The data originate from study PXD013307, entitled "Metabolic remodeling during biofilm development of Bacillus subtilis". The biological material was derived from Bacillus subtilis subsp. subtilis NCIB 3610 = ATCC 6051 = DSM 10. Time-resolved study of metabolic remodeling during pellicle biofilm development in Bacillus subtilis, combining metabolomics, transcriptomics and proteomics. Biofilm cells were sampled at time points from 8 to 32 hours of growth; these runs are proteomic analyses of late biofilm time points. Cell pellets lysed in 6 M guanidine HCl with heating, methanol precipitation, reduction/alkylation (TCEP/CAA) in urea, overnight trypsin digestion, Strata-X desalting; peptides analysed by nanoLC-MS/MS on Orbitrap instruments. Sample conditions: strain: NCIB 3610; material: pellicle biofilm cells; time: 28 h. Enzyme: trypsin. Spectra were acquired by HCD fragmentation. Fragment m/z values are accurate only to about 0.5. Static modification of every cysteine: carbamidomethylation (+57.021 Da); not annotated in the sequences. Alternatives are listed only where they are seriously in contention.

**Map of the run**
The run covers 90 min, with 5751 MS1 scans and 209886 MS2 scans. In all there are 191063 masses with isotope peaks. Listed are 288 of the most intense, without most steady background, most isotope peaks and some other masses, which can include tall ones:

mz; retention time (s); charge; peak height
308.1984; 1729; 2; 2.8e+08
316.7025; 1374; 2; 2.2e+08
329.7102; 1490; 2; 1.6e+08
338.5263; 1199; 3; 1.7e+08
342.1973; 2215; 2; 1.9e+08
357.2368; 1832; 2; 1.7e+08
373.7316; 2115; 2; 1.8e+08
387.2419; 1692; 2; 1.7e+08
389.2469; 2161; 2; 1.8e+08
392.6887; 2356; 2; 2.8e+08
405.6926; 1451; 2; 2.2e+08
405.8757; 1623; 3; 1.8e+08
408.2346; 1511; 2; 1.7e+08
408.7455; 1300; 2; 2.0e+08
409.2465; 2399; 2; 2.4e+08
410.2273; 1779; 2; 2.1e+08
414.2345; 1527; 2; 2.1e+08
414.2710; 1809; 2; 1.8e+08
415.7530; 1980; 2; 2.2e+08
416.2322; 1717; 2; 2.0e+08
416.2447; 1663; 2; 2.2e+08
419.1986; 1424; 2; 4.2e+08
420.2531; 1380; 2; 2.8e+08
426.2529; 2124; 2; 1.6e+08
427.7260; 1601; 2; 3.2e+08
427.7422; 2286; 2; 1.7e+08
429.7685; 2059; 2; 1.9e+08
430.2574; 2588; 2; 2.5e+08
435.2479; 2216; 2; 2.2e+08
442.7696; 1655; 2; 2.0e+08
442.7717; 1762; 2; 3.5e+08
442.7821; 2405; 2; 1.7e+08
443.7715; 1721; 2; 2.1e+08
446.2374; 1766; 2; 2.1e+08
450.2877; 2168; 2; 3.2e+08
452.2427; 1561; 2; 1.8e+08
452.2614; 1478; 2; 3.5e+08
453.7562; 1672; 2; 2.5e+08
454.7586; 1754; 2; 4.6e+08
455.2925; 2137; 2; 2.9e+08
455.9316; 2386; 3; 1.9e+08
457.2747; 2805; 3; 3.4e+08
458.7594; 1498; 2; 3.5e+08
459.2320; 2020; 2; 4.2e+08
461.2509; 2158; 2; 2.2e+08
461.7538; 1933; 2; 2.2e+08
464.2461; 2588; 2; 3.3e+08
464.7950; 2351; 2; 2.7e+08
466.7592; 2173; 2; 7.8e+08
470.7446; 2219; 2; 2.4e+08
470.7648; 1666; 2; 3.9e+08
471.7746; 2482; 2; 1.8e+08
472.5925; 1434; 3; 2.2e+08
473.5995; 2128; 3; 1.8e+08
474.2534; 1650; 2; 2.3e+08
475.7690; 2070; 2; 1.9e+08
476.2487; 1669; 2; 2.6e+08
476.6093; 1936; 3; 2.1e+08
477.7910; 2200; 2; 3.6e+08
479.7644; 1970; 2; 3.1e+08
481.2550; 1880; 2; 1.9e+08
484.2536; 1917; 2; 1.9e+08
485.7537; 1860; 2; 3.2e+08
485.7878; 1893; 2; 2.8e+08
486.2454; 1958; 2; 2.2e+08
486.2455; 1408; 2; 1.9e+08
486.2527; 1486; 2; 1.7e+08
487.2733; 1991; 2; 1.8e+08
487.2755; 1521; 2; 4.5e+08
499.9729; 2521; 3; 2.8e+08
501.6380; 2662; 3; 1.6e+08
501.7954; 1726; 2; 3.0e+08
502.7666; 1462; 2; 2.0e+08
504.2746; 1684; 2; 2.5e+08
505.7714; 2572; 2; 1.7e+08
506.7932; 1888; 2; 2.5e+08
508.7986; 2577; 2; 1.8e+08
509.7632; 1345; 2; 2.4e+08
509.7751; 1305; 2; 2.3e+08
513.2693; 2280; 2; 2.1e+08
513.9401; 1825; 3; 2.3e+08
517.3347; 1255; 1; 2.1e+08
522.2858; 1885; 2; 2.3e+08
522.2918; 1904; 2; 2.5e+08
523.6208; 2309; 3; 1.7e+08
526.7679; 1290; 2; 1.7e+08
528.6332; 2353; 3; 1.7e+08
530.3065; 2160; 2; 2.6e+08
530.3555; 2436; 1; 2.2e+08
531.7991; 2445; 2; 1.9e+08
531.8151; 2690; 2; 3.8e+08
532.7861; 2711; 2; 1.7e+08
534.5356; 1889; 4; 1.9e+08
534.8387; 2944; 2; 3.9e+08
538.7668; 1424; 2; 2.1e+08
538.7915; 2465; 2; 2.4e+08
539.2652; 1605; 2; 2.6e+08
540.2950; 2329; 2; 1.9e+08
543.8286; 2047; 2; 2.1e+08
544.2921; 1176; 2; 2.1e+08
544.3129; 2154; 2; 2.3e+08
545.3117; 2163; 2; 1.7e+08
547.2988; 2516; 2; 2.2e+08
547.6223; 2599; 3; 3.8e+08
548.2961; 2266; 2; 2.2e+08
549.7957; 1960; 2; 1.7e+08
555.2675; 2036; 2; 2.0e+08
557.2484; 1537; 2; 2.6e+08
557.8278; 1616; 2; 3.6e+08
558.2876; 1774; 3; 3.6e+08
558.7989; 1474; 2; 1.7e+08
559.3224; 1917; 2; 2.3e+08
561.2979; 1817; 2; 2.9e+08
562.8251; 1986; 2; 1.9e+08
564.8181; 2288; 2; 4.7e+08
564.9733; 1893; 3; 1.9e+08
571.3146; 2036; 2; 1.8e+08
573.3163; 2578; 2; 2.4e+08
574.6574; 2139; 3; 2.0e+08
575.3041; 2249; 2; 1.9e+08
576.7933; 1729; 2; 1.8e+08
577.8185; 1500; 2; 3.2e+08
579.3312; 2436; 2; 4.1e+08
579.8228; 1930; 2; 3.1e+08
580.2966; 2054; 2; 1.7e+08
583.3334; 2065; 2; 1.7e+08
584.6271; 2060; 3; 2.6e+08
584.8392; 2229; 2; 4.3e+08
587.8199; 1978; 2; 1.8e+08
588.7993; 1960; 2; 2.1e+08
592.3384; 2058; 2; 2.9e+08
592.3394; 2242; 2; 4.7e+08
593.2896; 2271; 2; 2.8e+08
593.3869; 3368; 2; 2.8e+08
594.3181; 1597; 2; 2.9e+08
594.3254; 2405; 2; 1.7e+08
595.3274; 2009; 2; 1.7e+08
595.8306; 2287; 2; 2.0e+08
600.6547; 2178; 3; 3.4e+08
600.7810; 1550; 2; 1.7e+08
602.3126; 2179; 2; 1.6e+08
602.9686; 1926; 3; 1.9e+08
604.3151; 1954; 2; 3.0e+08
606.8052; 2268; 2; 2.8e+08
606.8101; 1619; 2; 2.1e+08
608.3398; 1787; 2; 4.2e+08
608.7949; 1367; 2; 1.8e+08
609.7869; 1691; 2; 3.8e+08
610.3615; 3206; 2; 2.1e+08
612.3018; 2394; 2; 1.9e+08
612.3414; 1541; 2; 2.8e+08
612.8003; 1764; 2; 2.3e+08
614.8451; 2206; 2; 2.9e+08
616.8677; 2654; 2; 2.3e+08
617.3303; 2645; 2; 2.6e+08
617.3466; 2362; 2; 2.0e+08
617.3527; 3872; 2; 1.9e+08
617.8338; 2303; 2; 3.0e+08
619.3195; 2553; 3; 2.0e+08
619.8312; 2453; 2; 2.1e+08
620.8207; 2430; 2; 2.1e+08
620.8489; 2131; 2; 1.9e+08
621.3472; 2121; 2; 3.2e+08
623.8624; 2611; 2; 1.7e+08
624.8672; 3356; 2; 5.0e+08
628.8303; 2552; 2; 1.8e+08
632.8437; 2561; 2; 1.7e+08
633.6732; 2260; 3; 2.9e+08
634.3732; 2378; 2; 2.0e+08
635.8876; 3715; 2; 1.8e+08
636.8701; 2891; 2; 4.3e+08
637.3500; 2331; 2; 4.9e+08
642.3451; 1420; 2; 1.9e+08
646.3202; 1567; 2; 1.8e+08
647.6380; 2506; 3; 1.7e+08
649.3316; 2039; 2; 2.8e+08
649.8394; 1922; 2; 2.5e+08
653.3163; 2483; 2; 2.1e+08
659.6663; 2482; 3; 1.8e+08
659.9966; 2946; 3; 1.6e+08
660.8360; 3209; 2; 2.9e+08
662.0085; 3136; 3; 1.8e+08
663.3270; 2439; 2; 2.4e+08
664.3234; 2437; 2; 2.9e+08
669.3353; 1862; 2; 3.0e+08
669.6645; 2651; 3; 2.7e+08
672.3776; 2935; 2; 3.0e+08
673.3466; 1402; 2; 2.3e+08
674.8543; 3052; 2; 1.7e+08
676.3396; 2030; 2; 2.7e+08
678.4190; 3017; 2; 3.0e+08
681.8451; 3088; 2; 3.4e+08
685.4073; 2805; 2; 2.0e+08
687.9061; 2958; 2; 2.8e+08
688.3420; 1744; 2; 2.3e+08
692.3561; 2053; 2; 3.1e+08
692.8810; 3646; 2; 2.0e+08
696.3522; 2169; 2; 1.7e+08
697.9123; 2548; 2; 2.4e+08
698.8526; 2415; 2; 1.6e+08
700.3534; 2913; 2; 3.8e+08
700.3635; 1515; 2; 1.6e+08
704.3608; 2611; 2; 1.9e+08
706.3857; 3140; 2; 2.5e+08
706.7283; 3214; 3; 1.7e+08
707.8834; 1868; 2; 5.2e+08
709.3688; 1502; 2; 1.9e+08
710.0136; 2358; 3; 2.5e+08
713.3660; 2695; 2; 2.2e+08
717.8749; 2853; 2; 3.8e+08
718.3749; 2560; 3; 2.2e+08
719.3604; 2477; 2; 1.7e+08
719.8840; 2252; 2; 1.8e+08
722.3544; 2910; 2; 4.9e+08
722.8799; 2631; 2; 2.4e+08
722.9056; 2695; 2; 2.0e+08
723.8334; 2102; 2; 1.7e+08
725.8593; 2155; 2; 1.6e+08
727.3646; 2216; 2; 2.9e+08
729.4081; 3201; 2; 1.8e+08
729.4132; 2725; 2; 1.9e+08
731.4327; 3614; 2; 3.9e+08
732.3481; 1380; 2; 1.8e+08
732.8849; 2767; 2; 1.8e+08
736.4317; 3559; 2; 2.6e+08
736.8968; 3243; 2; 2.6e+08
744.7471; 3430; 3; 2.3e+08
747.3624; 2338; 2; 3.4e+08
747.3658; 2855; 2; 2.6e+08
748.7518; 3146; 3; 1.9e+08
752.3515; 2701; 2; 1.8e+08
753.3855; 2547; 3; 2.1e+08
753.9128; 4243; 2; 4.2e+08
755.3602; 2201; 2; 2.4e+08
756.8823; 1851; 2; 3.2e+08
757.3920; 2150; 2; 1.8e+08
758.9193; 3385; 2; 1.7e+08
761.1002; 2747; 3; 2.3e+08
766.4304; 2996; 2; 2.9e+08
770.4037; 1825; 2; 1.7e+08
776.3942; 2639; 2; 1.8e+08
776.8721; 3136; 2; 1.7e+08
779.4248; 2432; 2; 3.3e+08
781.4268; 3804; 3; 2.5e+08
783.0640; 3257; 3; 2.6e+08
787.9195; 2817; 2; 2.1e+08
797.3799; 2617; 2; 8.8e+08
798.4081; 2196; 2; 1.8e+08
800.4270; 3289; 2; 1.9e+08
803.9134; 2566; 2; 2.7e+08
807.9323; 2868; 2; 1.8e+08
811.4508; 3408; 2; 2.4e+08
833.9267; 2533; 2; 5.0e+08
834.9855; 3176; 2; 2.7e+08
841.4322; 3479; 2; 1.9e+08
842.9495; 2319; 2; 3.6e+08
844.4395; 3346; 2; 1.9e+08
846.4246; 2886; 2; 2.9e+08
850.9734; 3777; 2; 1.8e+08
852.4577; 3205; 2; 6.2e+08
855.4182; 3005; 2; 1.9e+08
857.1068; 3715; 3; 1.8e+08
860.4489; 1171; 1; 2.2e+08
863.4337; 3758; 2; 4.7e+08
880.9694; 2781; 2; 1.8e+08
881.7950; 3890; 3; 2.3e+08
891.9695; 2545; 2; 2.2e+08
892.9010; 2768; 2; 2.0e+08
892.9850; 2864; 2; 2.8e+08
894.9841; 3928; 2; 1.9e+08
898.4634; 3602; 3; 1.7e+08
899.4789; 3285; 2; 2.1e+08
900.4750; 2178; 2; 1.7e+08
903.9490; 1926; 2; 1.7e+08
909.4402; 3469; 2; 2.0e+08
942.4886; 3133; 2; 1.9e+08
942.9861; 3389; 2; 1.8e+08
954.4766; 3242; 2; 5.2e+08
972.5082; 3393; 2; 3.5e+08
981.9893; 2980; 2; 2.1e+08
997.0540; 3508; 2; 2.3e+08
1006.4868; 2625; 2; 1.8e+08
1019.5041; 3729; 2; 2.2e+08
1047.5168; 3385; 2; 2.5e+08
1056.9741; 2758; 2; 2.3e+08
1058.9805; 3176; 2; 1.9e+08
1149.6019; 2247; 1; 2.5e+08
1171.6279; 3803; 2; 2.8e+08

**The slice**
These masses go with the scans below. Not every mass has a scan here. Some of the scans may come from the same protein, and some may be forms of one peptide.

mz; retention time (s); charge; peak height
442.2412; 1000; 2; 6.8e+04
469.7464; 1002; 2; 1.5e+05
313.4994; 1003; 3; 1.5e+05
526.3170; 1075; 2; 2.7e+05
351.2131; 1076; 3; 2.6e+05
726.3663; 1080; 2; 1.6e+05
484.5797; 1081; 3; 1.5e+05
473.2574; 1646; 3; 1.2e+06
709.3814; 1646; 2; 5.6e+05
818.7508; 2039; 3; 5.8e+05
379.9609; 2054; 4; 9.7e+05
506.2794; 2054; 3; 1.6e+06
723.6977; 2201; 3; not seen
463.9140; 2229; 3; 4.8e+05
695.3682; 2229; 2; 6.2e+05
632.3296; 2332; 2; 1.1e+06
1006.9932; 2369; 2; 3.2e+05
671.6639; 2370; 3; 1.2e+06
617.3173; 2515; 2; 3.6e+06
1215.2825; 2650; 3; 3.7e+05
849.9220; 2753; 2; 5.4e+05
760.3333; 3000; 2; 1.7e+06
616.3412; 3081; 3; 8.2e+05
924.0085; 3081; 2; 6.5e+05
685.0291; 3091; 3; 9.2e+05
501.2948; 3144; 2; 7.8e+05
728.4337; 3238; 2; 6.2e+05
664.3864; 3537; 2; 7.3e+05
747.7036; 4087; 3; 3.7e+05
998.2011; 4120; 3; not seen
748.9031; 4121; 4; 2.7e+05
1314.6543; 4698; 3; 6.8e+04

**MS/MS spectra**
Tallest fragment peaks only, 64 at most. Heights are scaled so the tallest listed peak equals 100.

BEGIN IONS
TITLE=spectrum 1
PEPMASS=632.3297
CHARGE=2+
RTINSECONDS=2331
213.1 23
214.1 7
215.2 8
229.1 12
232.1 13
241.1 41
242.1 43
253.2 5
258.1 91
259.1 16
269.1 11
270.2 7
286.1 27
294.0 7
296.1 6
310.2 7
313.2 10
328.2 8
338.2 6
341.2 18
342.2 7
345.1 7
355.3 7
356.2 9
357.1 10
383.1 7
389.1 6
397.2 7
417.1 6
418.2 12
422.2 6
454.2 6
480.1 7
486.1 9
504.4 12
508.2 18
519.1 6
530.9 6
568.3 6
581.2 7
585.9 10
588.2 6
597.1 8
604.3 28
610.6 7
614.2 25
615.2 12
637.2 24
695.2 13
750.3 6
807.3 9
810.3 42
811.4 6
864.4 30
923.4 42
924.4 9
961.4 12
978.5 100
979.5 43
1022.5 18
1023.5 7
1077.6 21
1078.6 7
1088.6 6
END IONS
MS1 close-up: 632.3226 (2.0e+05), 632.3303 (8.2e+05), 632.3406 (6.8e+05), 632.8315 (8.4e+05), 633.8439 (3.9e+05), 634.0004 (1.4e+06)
Marked peaks:
- 232.1: y_2
- 345.1: y_3
- 508.2: y_4
- 637.2: y_5
- 750.3: y_6
- 807.3: y_7
- 864.4: y_8
- 978.5: y_9
- 1077.6: y_10
- 286.1: b_2
- 328.2: y_3-NH3
- 961.4: y_9-NH3
- 269.1: b_2-NH3
- 383.1: b_3-NH3
- 258.1: a_2
- 979.5: y_9 M+1
- 1078.6: y_10 M+1
Call: WVNGGIEYIGR, probability 0.99
Protein: Surfactin synthase subunit 2 (srfAB, Q04747)

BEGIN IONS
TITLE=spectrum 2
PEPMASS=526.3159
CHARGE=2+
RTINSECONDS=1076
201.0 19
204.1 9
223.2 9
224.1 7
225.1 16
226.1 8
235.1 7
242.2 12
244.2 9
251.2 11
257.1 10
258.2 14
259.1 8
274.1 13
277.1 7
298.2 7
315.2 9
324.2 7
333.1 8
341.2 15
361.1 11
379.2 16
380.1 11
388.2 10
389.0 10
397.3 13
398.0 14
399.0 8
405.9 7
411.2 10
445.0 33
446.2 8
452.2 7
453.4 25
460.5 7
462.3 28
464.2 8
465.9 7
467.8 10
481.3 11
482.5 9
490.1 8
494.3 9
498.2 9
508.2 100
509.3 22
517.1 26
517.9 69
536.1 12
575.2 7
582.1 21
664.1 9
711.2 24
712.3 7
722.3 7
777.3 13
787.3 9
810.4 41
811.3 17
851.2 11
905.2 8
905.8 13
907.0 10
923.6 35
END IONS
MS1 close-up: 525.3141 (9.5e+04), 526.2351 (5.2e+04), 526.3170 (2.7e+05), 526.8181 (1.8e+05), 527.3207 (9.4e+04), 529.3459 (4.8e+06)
Marked peaks:
- 388.2: y_3
- 445.0: y_4
- 223.2: y_4(2+)
- 582.1: y_5
- 711.2: y_6
- 810.4: y_7
- 405.9: y_7(2+)
- 923.6: y_8
- 462.3: y_8(2+)
- 242.2: b_2
- 341.2: b_3
- 777.3: b_7
- 257.1: y_2-H2O
- 225.1: b_2-NH3
- 324.2: b_3-NH3
- 452.2: b_4-H2O
- 517.1: precursor-H2O(2+)
- 446.2: y_4 M+1
- 712.3: y_6 M+1
- 811.3: y_7 M+1
Call: KLVEHGLQK, probability 0.99
Protein: Surfactin synthase subunit 2 (srfAB, Q04747)

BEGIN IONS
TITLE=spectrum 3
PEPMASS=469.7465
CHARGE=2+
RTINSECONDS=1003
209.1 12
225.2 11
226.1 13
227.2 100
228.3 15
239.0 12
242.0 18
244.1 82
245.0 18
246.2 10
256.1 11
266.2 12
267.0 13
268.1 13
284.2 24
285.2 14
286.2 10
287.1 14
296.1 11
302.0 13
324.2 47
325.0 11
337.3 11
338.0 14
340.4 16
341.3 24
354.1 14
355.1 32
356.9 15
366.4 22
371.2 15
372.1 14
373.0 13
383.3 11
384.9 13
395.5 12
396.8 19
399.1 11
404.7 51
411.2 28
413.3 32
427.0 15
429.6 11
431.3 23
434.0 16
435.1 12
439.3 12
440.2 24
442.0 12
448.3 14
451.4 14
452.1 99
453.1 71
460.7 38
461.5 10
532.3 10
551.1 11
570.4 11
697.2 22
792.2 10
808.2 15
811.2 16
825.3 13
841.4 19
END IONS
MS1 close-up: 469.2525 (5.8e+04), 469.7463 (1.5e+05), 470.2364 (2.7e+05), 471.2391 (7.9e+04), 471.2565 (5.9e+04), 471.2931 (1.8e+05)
Marked peaks:
- 284.2: y_2
- 431.3: y_3
- 697.2: y_5
- 825.3: y_6
- 242.0: b_2
- 371.2: b_3
- 266.2: y_2-H2O
- 225.2: b_2-NH3
- 354.1: b_3-NH3
- 413.3: y_6(2+) or y_3-H2O
- 460.7: precursor-H2O(2+)
Call: IQEHFHK, probability 0.95
Protein: Surfactin synthase subunit 2 (srfAB, Q04747)

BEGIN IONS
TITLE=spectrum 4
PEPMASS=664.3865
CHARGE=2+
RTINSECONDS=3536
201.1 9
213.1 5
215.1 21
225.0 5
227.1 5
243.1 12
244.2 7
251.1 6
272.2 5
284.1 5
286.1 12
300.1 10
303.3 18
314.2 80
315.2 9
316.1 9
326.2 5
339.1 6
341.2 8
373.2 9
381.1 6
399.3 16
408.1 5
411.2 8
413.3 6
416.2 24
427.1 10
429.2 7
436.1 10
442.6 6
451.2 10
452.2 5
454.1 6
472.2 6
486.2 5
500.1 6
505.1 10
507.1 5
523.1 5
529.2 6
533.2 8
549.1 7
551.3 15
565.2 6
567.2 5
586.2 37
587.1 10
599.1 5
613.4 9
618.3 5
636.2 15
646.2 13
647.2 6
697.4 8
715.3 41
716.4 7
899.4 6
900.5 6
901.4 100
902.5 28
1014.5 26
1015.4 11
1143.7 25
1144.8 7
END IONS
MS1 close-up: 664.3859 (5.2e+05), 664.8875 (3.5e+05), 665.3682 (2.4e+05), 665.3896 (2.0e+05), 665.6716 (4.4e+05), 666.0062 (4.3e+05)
Marked peaks:
- 303.3: y_3
- 416.2: y_4
- 529.2: y_5
- 586.2: y_6
- 715.3: y_7
- 901.4: y_8
- 451.2: y_8(2+)
- 1014.5: y_9
- 1143.7: y_10
- 314.2: b_3
- 427.1: b_4
- 613.4: b_5
- 697.4: y_7-H2O
- 286.1: a_3 or y_3-NH3
- 399.3: a_4 or y_4-NH3
- 587.1: y_6 M+1
- 716.4: y_7 M+1
- 902.5: y_8 M+1
- 1015.4: y_9 M+1
- 1144.8: y_10 M+1
Call: LAEIWEGILGVK, probability 0.99
Protein: Surfactin synthase subunit 2 (srfAB, Q04747)

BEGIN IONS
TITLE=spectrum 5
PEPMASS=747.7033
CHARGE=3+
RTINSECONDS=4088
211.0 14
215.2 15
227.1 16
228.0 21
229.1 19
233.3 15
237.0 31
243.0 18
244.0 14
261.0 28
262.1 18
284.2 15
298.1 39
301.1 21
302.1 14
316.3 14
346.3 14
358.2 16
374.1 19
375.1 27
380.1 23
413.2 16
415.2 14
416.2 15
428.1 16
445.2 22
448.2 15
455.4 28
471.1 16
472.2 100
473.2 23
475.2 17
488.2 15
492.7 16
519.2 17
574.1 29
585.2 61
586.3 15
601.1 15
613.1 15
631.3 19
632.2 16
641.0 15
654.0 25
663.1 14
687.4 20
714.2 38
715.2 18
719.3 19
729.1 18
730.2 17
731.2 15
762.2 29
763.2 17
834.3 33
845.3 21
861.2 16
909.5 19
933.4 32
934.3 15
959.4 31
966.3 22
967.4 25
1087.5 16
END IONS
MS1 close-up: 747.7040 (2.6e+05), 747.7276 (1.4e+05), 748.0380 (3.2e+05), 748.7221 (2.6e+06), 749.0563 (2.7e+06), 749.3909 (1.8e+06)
Marked peaks:
- 375.1: y_3
- 472.2: y_4
- 585.2: y_5
- 714.2: y_6
- 845.3: y_7
- 959.4: y_8
- 1087.5: y_9
- 298.1: b_3
- 445.2: b_4
- 631.3: b_6
- 909.5: b_8
- 473.2: y_4 M+1
- 586.3: y_5 M+1
- 715.2: y_6 M+1
Call: SPLFSVMFNMQNMEIPSLR, probability 0.99
Protein: Surfactin synthase subunit 2 (srfAB, Q04747)

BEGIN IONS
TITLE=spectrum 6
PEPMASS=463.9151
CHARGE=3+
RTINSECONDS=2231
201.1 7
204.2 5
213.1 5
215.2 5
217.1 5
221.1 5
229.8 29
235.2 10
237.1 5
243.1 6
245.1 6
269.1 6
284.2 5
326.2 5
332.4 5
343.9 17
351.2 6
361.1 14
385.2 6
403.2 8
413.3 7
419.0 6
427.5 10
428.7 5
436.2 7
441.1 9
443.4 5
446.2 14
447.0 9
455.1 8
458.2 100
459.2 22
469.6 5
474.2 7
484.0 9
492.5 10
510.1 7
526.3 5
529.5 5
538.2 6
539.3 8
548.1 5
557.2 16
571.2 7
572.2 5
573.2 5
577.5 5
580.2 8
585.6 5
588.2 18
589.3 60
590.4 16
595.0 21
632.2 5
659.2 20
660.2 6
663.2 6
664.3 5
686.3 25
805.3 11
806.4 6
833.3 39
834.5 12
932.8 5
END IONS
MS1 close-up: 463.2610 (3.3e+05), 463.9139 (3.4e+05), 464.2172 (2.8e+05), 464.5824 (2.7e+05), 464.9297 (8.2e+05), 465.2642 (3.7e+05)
Marked peaks:
- 361.1: y_3
- 458.2: y_4
- 229.8: y_4(2+)
- 557.2: y_5
- 403.2: b_3
- 474.2: b_4
- 589.3: b_5
- 686.3: b_6
- 833.3: b_7
- 441.1: y_4-NH3
- 539.3: y_5-H2O
- 385.2: b_3-H2O
- 571.2: b_5-H2O
- 446.2: a_4
- 343.9: b_6(2+) or y_6-H2O(2+)
- 459.2: y_4 M+1
- 590.4: b_5 M+1
- 834.5: b_7 M+1
Call: RFVADPFVPGER, probability 0.99
Protein: Surfactin synthase subunit 2 (srfAB, Q04747) (or a close relative)

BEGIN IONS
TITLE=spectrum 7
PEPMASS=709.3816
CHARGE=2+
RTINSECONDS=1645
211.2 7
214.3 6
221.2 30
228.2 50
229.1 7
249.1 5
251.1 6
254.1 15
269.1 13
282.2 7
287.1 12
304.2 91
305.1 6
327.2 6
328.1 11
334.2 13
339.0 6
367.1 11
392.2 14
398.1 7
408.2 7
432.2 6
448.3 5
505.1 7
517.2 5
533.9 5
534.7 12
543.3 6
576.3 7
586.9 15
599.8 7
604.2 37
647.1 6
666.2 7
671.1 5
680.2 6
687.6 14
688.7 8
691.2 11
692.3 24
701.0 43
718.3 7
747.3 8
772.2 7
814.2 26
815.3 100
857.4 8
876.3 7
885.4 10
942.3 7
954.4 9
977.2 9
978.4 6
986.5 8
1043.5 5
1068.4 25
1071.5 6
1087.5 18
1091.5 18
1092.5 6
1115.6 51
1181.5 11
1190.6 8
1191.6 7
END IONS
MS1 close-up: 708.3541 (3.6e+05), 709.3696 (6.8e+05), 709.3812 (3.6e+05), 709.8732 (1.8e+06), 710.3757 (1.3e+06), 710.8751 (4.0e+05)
Marked peaks:
- 304.2: y_2
- 814.2: y_7
- 221.2: b_2
- 334.2: b_3
- 448.3: b_4
- 604.2: b_5
- 942.3: b_8
- 1043.5: b_9
- 287.1: y_2-NH3
- 576.3: a_5
Call: GYLNRPQLTAER, probability 0.99
Protein: Surfactin synthase subunit 2 (srfAB, Q04747)

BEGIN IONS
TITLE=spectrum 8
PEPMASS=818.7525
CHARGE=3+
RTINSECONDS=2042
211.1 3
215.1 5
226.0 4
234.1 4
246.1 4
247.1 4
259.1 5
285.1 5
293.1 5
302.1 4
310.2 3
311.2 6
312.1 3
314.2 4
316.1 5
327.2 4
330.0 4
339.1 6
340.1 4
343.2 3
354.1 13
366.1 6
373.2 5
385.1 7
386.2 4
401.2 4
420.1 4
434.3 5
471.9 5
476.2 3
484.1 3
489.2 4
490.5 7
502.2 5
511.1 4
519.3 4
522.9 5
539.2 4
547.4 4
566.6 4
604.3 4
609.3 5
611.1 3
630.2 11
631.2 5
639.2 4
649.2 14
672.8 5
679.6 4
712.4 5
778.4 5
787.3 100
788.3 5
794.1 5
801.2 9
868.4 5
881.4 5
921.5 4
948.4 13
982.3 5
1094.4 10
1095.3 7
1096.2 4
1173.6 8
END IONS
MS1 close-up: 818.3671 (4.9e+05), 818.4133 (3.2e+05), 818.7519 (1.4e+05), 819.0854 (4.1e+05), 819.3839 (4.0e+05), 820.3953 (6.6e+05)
Marked peaks:
- 234.1: y_2
- 420.1: y_4
- 630.2: y_6
- 921.5: y_8
- 1094.4: b_9
- 604.3: b_10(2+)
- 366.1: a_3
- 631.2: y_6 M+1
- 1095.3: b_9 M+1
Call: MVYREENGDIVQVYKPIGESK, probability 0.40
Protein: Surfactin synthase subunit 2 (srfAB, Q04747), if the peptide is right

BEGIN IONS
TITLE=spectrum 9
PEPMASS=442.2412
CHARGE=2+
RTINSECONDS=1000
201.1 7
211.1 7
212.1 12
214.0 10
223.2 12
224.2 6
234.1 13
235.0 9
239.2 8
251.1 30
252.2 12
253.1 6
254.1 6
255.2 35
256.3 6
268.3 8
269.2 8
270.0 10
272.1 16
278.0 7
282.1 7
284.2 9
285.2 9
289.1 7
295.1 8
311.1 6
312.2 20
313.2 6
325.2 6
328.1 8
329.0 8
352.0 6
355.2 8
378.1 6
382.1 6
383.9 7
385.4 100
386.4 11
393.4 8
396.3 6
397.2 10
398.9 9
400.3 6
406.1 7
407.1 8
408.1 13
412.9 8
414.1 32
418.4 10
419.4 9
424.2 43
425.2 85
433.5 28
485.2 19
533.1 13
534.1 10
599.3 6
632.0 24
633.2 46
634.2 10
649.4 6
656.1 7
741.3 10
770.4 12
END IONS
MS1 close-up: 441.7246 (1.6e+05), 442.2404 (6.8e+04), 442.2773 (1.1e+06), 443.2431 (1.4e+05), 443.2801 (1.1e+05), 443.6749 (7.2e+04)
Marked peaks:
- 485.2: y_4
- 599.3: y_5
- 741.3: y_7
- 214.0: b_3
- 382.1: b_5-NH3
- 433.5: precursor-H2O(2+)
Call: AAAANPNVR, probability 0.60
Protein: Surfactin synthase subunit 2 (srfAB, Q04747), if the peptide is right

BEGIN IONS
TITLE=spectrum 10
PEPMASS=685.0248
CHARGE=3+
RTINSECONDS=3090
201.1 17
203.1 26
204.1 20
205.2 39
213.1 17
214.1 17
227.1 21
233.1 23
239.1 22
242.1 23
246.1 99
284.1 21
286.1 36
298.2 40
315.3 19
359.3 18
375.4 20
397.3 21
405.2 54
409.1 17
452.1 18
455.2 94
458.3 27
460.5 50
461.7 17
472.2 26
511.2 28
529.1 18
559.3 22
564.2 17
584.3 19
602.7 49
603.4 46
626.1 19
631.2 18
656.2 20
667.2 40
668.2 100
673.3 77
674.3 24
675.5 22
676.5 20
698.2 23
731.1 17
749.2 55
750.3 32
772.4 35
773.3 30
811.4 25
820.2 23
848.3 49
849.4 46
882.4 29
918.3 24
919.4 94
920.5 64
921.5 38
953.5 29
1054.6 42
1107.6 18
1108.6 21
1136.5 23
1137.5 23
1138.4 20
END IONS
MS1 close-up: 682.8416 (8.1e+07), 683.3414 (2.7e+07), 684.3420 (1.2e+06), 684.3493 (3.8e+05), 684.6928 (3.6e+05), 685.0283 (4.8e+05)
Marked peaks:
- 359.3: y_3
- 458.3: y_4
- 559.3: y_5
- 673.3: y_6
- 772.4: y_7
- 919.4: y_8
- 460.5: y_8(2+)
- 1107.6: y_10
- 602.7: y_11(2+)
- 239.1: b_2
- 564.2: b_5
- 848.3: b_16(2+)
- 674.3: y_6 M+1
- 920.5: y_8 M+1
Call: THPDLQ[+0.9840]GVPGMFVNTVALR, probability 0.80; or THPDLQGVPGMFVN[+0.9840]TVALR, probability 0.05
Protein: Surfactin synthase subunit 2 (srfAB, Q04747)

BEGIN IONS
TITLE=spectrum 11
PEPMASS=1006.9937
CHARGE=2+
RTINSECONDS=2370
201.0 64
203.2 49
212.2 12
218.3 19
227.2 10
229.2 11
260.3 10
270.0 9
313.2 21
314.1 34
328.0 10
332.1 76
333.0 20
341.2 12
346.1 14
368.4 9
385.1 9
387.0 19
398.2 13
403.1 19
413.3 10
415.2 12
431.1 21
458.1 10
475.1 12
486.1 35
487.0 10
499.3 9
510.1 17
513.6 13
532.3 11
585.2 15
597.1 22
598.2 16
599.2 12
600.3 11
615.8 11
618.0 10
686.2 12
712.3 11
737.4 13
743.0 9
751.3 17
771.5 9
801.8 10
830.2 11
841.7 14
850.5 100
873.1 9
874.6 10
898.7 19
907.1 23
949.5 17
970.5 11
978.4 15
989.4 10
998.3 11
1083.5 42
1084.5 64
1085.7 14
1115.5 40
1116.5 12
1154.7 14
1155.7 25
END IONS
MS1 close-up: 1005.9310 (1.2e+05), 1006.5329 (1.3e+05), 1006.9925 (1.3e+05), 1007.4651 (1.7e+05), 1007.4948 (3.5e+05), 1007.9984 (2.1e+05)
Marked peaks:
- 346.1: y_3
- 475.1: y_4
- 751.3: y_6
- 978.4: y_8
- 1115.5: y_9
- 737.4: y_13(2+)
- 907.1: y_16(2+)
- 201.0: b_2
- 314.1: b_3
- 597.1: b_6
- 850.5: y_15(2+) or y_7
- 1116.5: y_9 M+1
Call: AELPEGMAVHQVFEEQAK, probability 0.99
Protein: Surfactin synthase subunit 2 (srfAB, Q04747)

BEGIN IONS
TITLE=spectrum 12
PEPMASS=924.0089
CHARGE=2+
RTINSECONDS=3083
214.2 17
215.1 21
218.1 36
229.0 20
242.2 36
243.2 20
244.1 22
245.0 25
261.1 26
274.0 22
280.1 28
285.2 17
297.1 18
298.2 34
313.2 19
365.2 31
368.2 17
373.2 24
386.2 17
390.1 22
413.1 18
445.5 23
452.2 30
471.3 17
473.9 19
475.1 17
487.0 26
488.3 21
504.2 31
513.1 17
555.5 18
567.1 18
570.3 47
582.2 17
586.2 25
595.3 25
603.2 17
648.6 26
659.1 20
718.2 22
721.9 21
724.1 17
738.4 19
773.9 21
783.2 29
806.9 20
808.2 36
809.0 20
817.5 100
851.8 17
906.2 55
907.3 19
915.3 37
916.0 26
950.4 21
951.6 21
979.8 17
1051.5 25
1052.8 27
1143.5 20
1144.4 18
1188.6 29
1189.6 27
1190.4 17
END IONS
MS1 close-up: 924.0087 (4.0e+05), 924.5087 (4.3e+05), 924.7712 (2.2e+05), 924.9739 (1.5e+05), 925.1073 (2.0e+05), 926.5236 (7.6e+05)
Marked peaks:
- 218.1: y_2
- 365.2: y_3
- 452.2: y_4
- 738.4: y_7
- 950.4: y_9
- 1051.5: y_10
- 1188.6: y_11
- 215.1: b_2
- 915.3: precursor-H2O(2+)
- 1189.6: y_11 M+1
Call: LTPSLFHTIVNTASFAK, probability 0.99
Protein: Surfactin synthase subunit 2 (srfAB, Q04747)

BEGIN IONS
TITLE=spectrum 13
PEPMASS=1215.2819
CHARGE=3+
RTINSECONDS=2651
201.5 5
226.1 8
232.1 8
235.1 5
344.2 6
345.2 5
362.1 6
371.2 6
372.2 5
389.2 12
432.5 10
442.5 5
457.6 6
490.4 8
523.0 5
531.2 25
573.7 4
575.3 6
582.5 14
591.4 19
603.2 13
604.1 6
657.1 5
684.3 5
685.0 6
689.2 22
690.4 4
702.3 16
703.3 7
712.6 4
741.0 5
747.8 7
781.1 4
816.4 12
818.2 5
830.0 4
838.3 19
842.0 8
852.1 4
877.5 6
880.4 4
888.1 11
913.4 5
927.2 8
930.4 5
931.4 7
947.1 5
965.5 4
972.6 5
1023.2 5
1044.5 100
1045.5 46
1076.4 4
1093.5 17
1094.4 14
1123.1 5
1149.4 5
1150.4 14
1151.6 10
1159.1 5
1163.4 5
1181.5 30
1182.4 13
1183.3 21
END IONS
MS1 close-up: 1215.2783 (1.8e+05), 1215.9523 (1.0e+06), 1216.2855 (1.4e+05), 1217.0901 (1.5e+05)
Marked peaks:
- 232.1: y_2
- 689.2: y_7
- 1044.5: y_10
- 1181.5: y_11
- 591.4: y_11(2+)
- 747.8: y_14(2+)
- 842.0: y_16(2+)
- 877.5: y_17(2+)
- 226.1: b_2
- 389.2: b_3
- 603.2: b_5
- 702.3: b_6
- 816.4: b_7
- 1093.5: b_9
- 1150.4: b_10
- 371.2: b_3-H2O
- 913.4: b_8-NH3
- 604.1: b_5 M+1
- 690.4: y_7 M+1
- 703.3: b_6 M+1
- 1045.5: y_10 M+1
- 1094.4: b_9 M+1
- 1151.6: b_10 M+1
- 1182.4: y_11 M+1
Call: KPYTLVNNYGPTENTVVATSAEIHPEEGSLSIGR, probability 0.99
Protein: Surfactin synthase subunit 2 (srfAB, Q04747) (or a close relative)

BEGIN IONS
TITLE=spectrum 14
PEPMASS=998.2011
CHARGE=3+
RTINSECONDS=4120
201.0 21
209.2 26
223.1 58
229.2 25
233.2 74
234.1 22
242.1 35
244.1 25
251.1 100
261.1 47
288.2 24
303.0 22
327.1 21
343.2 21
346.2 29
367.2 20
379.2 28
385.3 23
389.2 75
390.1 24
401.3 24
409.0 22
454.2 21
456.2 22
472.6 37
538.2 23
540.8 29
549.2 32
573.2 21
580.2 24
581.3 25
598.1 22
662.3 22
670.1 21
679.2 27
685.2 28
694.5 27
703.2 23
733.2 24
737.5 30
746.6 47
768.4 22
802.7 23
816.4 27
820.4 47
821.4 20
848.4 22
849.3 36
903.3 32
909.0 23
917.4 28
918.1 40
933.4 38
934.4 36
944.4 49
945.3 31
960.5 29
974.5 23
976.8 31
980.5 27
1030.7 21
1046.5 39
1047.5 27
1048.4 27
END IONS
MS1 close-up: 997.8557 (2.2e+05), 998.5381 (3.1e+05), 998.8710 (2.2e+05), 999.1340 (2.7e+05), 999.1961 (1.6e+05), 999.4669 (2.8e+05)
Marked peaks:
- 379.2: y_3
- 549.2: y_5
- 662.3: y_6
- 733.2: y_7
- 367.2: y_7(2+)
- 820.4: y_8
- 933.4: y_9
- 1046.5: y_10
- 976.8: y_18(2+)
- 251.1: b_2
- 233.2: b_4(2+)
- 580.2: b_5
- 679.2: b_6
- 816.4: b_7
- 944.4: b_8
- 472.6: b_8(2+)
- 746.6: b_13(2+)
- 802.7: b_14(2+)
- 917.4: b_16(2+)
- 1030.7: b_18(2+)
- 737.5: b_13-H2O(2+)
- 223.1: a_2
- 821.4: y_8 M+1
- 945.3: b_8 M+1
- 1047.5: y_10 M+1
Call: HLLTDVHQPYGTEINDILLSALGLTMK, probability 0.99
Protein: Surfactin synthase subunit 2 (srfAB, Q04747)

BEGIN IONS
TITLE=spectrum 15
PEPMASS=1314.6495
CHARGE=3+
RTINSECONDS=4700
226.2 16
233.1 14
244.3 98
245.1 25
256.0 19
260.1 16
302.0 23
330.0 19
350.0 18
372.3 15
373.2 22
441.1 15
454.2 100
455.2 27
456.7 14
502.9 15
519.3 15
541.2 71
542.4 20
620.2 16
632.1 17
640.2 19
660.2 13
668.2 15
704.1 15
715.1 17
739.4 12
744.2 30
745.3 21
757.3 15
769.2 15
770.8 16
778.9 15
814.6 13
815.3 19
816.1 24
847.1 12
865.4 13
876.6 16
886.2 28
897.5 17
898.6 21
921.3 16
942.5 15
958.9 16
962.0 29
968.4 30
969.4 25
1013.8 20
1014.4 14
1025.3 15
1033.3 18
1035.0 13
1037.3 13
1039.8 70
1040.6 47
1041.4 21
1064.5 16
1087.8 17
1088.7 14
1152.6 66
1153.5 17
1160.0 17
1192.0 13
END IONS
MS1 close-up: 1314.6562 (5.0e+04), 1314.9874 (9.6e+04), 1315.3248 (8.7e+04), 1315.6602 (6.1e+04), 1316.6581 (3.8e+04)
Marked peaks:
- 244.3: y_2
- 454.2: y_4
- 541.2: y_5
- 640.2: y_6
- 897.5: y_8
- 968.4: y_9
- 1152.6: y_11
- 958.9: y_17(2+)
- 302.0: b_2
- 373.2: b_3
- 744.2: b_6
- 815.3: b_7
- 886.2: b_8
- 1033.3: b_9
- 1039.8: y_10 or b_19-H2O(2+)
- 455.2: y_4 M+1
- 542.4: y_5 M+1
- 1153.5: y_11 M+1
Call: DWAEELAAFSQSAHLLQQAEYWSQIAAEQVSPLPK, probability 0.90
Protein: Surfactin synthase subunit 2 (srfAB, Q04747)

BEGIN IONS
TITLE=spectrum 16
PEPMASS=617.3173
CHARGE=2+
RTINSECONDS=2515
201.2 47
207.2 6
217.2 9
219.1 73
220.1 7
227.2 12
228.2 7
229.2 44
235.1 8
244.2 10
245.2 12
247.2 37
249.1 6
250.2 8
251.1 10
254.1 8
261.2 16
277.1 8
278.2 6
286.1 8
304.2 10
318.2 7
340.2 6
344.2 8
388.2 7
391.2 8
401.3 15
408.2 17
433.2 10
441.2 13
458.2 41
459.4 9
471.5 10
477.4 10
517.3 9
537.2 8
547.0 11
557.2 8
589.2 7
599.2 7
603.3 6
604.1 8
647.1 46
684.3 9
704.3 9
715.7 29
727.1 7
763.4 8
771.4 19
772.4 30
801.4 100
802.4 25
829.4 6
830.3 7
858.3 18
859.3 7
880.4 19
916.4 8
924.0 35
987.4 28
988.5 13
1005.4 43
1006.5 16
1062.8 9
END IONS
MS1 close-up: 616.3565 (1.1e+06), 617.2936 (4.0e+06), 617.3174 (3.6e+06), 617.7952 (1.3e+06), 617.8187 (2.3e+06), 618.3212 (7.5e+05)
Against scan 6, the neutral mass is about 156.10 Da lighter. Recurring here: scan 6's y_4 and y_5. Shifted by that mass: that scan's b_3 to 247.2 (b_2 here), b_4 to 318.2 (b_3 here), b_5 to 433.2 (b_4 here).
Marked peaks:
- 304.2: y_2
- 458.2: y_4
- 557.2: y_5
- 704.3: y_6
- 801.4: y_7
- 401.3: y_7(2+)
- 916.4: y_8
- 987.4: y_9
- 247.2: b_2
- 318.2: b_3
- 433.2: b_4
- 286.1: y_2-H2O
- 441.2: y_4-NH3
- 229.2: b_2-H2O
- 219.1: a_2
- 802.4: y_7 M+1
- 988.5: y_9 M+1
Call: FVADPFVPGER, probability 0.99
Protein: Surfactin synthase subunit 2 (srfAB, Q04747) (or a close relative)

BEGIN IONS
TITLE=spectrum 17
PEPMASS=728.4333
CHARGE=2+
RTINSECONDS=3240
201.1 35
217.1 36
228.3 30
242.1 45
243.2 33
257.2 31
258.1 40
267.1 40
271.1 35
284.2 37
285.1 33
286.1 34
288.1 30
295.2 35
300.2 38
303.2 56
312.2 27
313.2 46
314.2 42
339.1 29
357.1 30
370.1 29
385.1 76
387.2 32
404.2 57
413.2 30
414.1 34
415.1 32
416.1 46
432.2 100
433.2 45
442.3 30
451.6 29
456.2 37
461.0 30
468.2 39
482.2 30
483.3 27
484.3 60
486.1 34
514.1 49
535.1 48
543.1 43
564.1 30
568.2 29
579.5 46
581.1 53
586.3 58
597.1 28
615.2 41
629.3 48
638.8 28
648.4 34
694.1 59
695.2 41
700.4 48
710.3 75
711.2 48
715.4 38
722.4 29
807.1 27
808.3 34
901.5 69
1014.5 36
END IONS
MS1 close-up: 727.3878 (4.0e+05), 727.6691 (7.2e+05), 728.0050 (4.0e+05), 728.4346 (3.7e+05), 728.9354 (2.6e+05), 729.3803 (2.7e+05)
Against scan 4, the neutral mass is about 128.09 Da heavier. Recurring here: scan 4's y_3, y_4, y_6, y_7, y_8, y_8(2+) and y_9. Moved by the same mass: scan 4's b_3 to 442.3 (b_4 here).
Marked peaks:
- 303.2: y_3
- 416.1: y_4
- 586.3: y_6
- 715.4: y_7
- 901.5: y_8
- 451.6: y_8(2+)
- 1014.5: y_9
- 242.1: b_2
- 313.2: b_3
- 442.3: b_4
- 295.2: b_3-H2O
Call: KLAEIWEGILGVK, probability 0.99
Protein: Surfactin synthase subunit 2 (srfAB, Q04747)

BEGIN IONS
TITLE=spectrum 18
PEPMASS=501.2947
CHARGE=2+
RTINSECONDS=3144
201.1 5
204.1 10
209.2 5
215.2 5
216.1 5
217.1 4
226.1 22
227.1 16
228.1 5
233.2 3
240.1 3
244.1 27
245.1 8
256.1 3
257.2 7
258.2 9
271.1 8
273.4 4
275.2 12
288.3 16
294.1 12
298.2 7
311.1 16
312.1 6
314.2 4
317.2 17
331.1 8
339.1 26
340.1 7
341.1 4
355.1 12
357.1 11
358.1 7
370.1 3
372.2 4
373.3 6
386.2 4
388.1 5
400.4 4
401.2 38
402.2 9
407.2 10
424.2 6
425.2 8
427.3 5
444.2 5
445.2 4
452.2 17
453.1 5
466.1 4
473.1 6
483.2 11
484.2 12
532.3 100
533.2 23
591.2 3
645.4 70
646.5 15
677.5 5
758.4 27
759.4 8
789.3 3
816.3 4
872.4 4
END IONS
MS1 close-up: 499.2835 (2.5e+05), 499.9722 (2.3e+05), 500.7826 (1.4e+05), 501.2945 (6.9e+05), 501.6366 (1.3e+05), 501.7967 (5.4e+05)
Marked peaks:
- 288.3: y_2
- 401.2: y_3
- 532.3: y_4
- 645.4: y_5
- 758.4: y_6
- 872.4: y_7
- 244.1: b_2
- 357.1: b_3
- 271.1: y_2-NH3
- 226.1: b_2-H2O
- 339.1: b_3-H2O
- 452.2: b_4-H2O
- 402.2: y_3 M+1
- 533.2: y_4 M+1
- 646.5: y_5 M+1
- 759.4: y_6 M+1
Call: ENLLMLIR, probability 0.99
Protein: Surfactin synthase subunit 2 (srfAB, Q04747)

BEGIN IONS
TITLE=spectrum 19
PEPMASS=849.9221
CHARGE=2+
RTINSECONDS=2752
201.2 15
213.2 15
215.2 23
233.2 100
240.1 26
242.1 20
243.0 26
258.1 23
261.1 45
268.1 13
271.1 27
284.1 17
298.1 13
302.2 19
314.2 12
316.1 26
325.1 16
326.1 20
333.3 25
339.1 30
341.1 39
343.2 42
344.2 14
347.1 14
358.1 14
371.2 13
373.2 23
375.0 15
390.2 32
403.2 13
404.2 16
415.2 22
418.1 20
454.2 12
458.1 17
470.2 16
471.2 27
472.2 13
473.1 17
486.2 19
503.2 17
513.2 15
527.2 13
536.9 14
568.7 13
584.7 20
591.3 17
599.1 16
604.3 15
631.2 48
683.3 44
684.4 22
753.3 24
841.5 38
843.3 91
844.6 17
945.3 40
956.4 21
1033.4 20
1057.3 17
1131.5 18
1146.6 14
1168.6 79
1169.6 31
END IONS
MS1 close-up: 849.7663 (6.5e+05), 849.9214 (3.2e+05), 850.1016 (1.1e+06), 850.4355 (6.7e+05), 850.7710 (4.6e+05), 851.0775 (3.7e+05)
Marked peaks:
- 631.2: y_5
- 843.3: y_7
- 1168.6: y_10
- 584.7: y_10(2+)
- 271.1: b_4
- 418.1: b_5
- 415.2: y_3-H2O
- 243.0: a_4
- 390.2: a_5
- 513.2: y_4-NH3 or b_6-H2O
Call: AGAAFLPIDPDTPEER, probability 0.75
Protein: Surfactin synthase subunit 2 (srfAB, Q04747), if the peptide is right

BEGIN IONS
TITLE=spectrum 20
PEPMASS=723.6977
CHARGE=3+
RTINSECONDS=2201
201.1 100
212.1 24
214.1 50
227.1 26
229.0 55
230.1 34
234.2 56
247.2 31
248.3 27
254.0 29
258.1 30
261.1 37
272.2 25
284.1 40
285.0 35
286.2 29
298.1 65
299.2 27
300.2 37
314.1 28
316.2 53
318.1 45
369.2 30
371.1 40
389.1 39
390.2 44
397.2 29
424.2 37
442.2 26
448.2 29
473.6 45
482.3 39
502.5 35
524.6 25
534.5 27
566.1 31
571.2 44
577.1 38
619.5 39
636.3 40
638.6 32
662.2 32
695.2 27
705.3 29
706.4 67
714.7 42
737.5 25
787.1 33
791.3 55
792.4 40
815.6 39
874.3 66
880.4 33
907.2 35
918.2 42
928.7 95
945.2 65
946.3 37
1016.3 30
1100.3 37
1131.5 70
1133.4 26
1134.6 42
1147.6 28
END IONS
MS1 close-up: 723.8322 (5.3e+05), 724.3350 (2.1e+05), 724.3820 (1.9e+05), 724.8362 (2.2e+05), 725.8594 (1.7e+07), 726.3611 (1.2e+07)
Against scan 11, this peptide measures about 156.10 Da heavier. Shared peaks include scan 11's b_2 and b_3. Moved by the same mass, divided by the ion's charge: that scan's y_3 to 502.5 (y_4 here), y_8 to 1134.6 (y_9 here), y_13(2+) to 815.6 (y_14(2+) here).
Marked peaks:
- 502.5: y_4
- 1134.6: y_9
- 636.3: y_10(2+)
- 787.1: y_13(2+)
- 815.6: y_14(2+)
- 928.7: y_16(2+)
- 619.5: y_16(3+)
- 201.1: b_2
- 314.1: b_3
- 705.3: b_13(2+)
- 286.2: a_3 or y_2-NH3
Call: AELPEGMAVHQVFEEQAKR, probability 0.99
Protein: Surfactin synthase subunit 2 (srfAB, Q04747)

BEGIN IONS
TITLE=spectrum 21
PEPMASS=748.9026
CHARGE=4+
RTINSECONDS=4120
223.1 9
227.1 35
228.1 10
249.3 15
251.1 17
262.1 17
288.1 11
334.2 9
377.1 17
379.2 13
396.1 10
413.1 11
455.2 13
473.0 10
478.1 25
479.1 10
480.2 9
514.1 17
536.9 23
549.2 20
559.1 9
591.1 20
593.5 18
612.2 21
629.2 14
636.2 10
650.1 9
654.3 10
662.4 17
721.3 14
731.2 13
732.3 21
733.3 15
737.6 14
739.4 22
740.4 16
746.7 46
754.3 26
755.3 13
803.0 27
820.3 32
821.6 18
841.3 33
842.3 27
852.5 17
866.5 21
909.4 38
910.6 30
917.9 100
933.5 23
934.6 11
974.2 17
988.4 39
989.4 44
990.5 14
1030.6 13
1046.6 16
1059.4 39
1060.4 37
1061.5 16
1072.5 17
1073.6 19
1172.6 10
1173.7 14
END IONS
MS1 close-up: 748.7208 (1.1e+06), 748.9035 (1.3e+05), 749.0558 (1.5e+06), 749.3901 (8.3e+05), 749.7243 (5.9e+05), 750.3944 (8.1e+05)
Same neutral mass as scan 14, at another charge and at about the same time. Recurring here: scan 14's b_16(2+), b_18(2+), y_3, y_5, y_6, y_8, y_9 and y_10.
Marked peaks:
- 379.2: y_3
- 549.2: y_5
- 662.4: y_6
- 820.3: y_8
- 933.5: y_9
- 1046.6: y_10
- 866.5: y_16(2+)
- 251.1: b_2
- 473.0: b_8(2+)
- 746.7: b_13(2+)
- 803.0: b_14(2+)
- 917.9: b_16(2+)
- 612.2: b_16(3+)
- 974.2: b_17(2+)
- 1030.6: b_18(2+)
- 223.1: a_2
- 934.6: y_9 M+1
Call: HLLTDVHQPYGTEINDILLSALGLTMK, probability 0.99
Protein: Surfactin synthase subunit 2 (srfAB, Q04747)

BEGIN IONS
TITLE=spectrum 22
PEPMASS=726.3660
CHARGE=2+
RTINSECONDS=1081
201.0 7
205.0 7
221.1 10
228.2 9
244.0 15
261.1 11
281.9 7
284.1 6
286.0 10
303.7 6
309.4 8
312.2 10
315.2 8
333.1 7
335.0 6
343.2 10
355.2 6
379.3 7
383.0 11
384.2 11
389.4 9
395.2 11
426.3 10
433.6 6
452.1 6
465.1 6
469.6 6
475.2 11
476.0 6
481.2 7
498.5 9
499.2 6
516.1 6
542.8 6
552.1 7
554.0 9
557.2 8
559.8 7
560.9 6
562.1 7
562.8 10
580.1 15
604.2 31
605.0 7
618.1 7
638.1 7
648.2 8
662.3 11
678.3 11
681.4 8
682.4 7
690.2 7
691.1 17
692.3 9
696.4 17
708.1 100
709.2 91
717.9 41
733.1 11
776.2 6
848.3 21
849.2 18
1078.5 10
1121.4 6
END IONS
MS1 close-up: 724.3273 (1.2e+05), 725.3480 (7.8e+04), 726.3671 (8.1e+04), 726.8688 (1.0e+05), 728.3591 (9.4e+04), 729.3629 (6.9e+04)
Marked peaks:
- 475.2: y_4
- 559.8: y_9(2+)
- 221.1: b_2
- 1078.5: b_9
- 286.0: y_2-NH3
- 1121.4: a_10
- 604.2: y_5 or b_5
- 848.3: y_7 or b_7
Call: GYLNREDETAKR, probability 0.99
Protein: Surfactin synthase subunit 2 (srfAB, Q04747) (or a close relative)

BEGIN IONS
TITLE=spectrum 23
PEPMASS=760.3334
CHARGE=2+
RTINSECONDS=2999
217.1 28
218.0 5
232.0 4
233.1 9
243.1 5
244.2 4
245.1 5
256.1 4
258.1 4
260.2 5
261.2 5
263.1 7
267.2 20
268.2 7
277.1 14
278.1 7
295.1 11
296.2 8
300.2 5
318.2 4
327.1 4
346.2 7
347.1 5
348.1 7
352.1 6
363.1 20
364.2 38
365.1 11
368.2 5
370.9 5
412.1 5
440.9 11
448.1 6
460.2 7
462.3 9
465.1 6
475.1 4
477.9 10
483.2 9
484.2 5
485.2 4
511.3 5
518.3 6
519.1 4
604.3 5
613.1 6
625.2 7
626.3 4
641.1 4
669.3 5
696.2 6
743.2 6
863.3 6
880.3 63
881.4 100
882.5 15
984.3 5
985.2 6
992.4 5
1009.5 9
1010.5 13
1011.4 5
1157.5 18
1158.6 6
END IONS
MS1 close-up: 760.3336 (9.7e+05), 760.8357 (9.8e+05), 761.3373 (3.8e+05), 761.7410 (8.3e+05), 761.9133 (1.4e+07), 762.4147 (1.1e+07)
Marked peaks:
- 232.0: y_2
- 363.1: y_3
- 477.9: y_4
- 625.2: y_5
- 696.2: y_6
- 880.3: y_8
- 440.9: y_8(2+)
- 1009.5: y_9
- 217.1: b_2
- 364.2: b_3
- 511.3: b_4
- 1157.5: b_10
- 460.2: y_4-H2O
- 863.3: y_8-NH3
- 992.4: y_9-NH3
- 483.2: a_4
- 365.1: b_3 M+1
- 1158.6: b_10 M+1
Call: TDFFEPSAFDMGR, probability 0.99
Protein: Surfactin synthase subunit 2 (srfAB, Q04747)

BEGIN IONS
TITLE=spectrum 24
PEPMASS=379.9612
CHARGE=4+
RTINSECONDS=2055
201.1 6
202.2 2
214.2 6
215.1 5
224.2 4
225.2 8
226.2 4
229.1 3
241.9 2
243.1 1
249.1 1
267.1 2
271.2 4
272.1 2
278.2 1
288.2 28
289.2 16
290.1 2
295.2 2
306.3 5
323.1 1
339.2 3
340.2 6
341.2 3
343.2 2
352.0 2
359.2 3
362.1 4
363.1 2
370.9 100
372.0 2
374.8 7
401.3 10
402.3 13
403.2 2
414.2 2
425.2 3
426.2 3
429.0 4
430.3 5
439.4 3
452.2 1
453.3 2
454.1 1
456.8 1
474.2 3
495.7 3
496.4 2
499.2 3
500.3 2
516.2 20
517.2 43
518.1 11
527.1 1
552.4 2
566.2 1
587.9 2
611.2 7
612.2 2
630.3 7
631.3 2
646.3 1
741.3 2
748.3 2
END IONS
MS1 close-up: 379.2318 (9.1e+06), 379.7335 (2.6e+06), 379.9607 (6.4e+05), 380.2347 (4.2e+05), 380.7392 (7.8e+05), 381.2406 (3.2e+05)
Marked peaks:
- 288.2: y_2
- 359.2: y_3
- 474.2: y_4
- 611.2: y_5
- 374.8: y_6(2+)
- 495.7: y_8(2+)
- 343.2: b_3
- 612.2: y_5 M+1
Call: TLQALIEHHDALR, probability 0.99
Protein: Surfactin synthase subunit 2 (srfAB, Q04747) (or a close relative)

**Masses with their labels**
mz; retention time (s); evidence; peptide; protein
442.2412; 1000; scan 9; AAAANPNVR (uncertain); srfAB, if the peptide is right
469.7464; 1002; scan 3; IQEHFHK; srfAB
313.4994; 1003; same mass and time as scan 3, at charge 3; IQEHFHK; srfAB
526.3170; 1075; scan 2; KLVEHGLQK; srfAB
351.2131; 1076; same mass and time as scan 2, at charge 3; KLVEHGLQK; srfAB
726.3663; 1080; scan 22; GYLNREDETAKR; srfAB (or a close relative)
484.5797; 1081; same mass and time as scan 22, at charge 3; GYLNREDETAKR; srfAB (or a close relative)
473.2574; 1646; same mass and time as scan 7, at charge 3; GYLNRPQLTAER; srfAB
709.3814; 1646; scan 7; GYLNRPQLTAER; srfAB
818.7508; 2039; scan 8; MVYREENGDIVQVYKPIGESK (only a guess); srfAB, if the peptide is right
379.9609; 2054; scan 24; TLQALIEHHDALR; srfAB (or a close relative)
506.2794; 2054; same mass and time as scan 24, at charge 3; TLQALIEHHDALR; srfAB (or a close relative)
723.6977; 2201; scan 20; AELPEGMAVHQVFEEQAKR; srfAB
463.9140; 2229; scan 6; RFVADPFVPGER; srfAB (or a close relative)
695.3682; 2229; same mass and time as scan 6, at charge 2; RFVADPFVPGER; srfAB (or a close relative)
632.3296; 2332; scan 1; WVNGGIEYIGR; srfAB
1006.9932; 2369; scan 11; AELPEGMAVHQVFEEQAK; srfAB
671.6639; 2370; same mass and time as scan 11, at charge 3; AELPEGMAVHQVFEEQAK; srfAB
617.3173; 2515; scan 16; FVADPFVPGER; srfAB (or a close relative)
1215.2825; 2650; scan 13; KPYTLVNNYGPTENTVVATSAEIHPEEGSLSIGR; srfAB (or a close relative)
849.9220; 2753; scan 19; AGAAFLPIDPDTPEER (uncertain); srfAB, if the peptide is right
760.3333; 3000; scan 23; TDFFEPSAFDMGR; srfAB
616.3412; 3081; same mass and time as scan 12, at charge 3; LTPSLFHTIVNTASFAK; srfAB
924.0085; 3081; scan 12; LTPSLFHTIVNTASFAK; srfAB
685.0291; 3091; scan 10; THPDLQ[+0.9840]GVPGMFVNTVALR (site uncertain); srfAB
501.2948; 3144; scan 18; ENLLMLIR; srfAB
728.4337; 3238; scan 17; KLAEIWEGILGVK; srfAB
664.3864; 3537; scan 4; LAEIWEGILGVK; srfAB
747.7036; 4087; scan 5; SPLFSVMFNMQNMEIPSLR; srfAB
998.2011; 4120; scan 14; HLLTDVHQPYGTEINDILLSALGLTMK; srfAB
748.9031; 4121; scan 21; HLLTDVHQPYGTEINDILLSALGLTMK; srfAB
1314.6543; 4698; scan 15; DWAEELAAFSQSAHLLQQAEYWSQIAAEQVSPLPK; srfAB

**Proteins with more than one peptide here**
- Scans 1, 2, 3, 4, 5, 6, 7, 10, 11, 12, 13, 14, 15, 16, 17, 18, 20, 21, 22, 23 and 24: 20 peptides of Surfactin synthase subunit 2 (srfAB, Q04747). These scans cover residues 459-477, 506-514, 973-985, 1009-1015, 1318-1336, 1383-1401, 1734-1750, 1853-1864, 2816-2849, 2884-2906, 2916-2926, 3161-3173, 3291-3325, 3351-3377, 3479-3491 and 3539-3546 of its 3583 residues. 5 of the peptides could also come from a close relative. Scans 8, 9 and 19 may belong here too.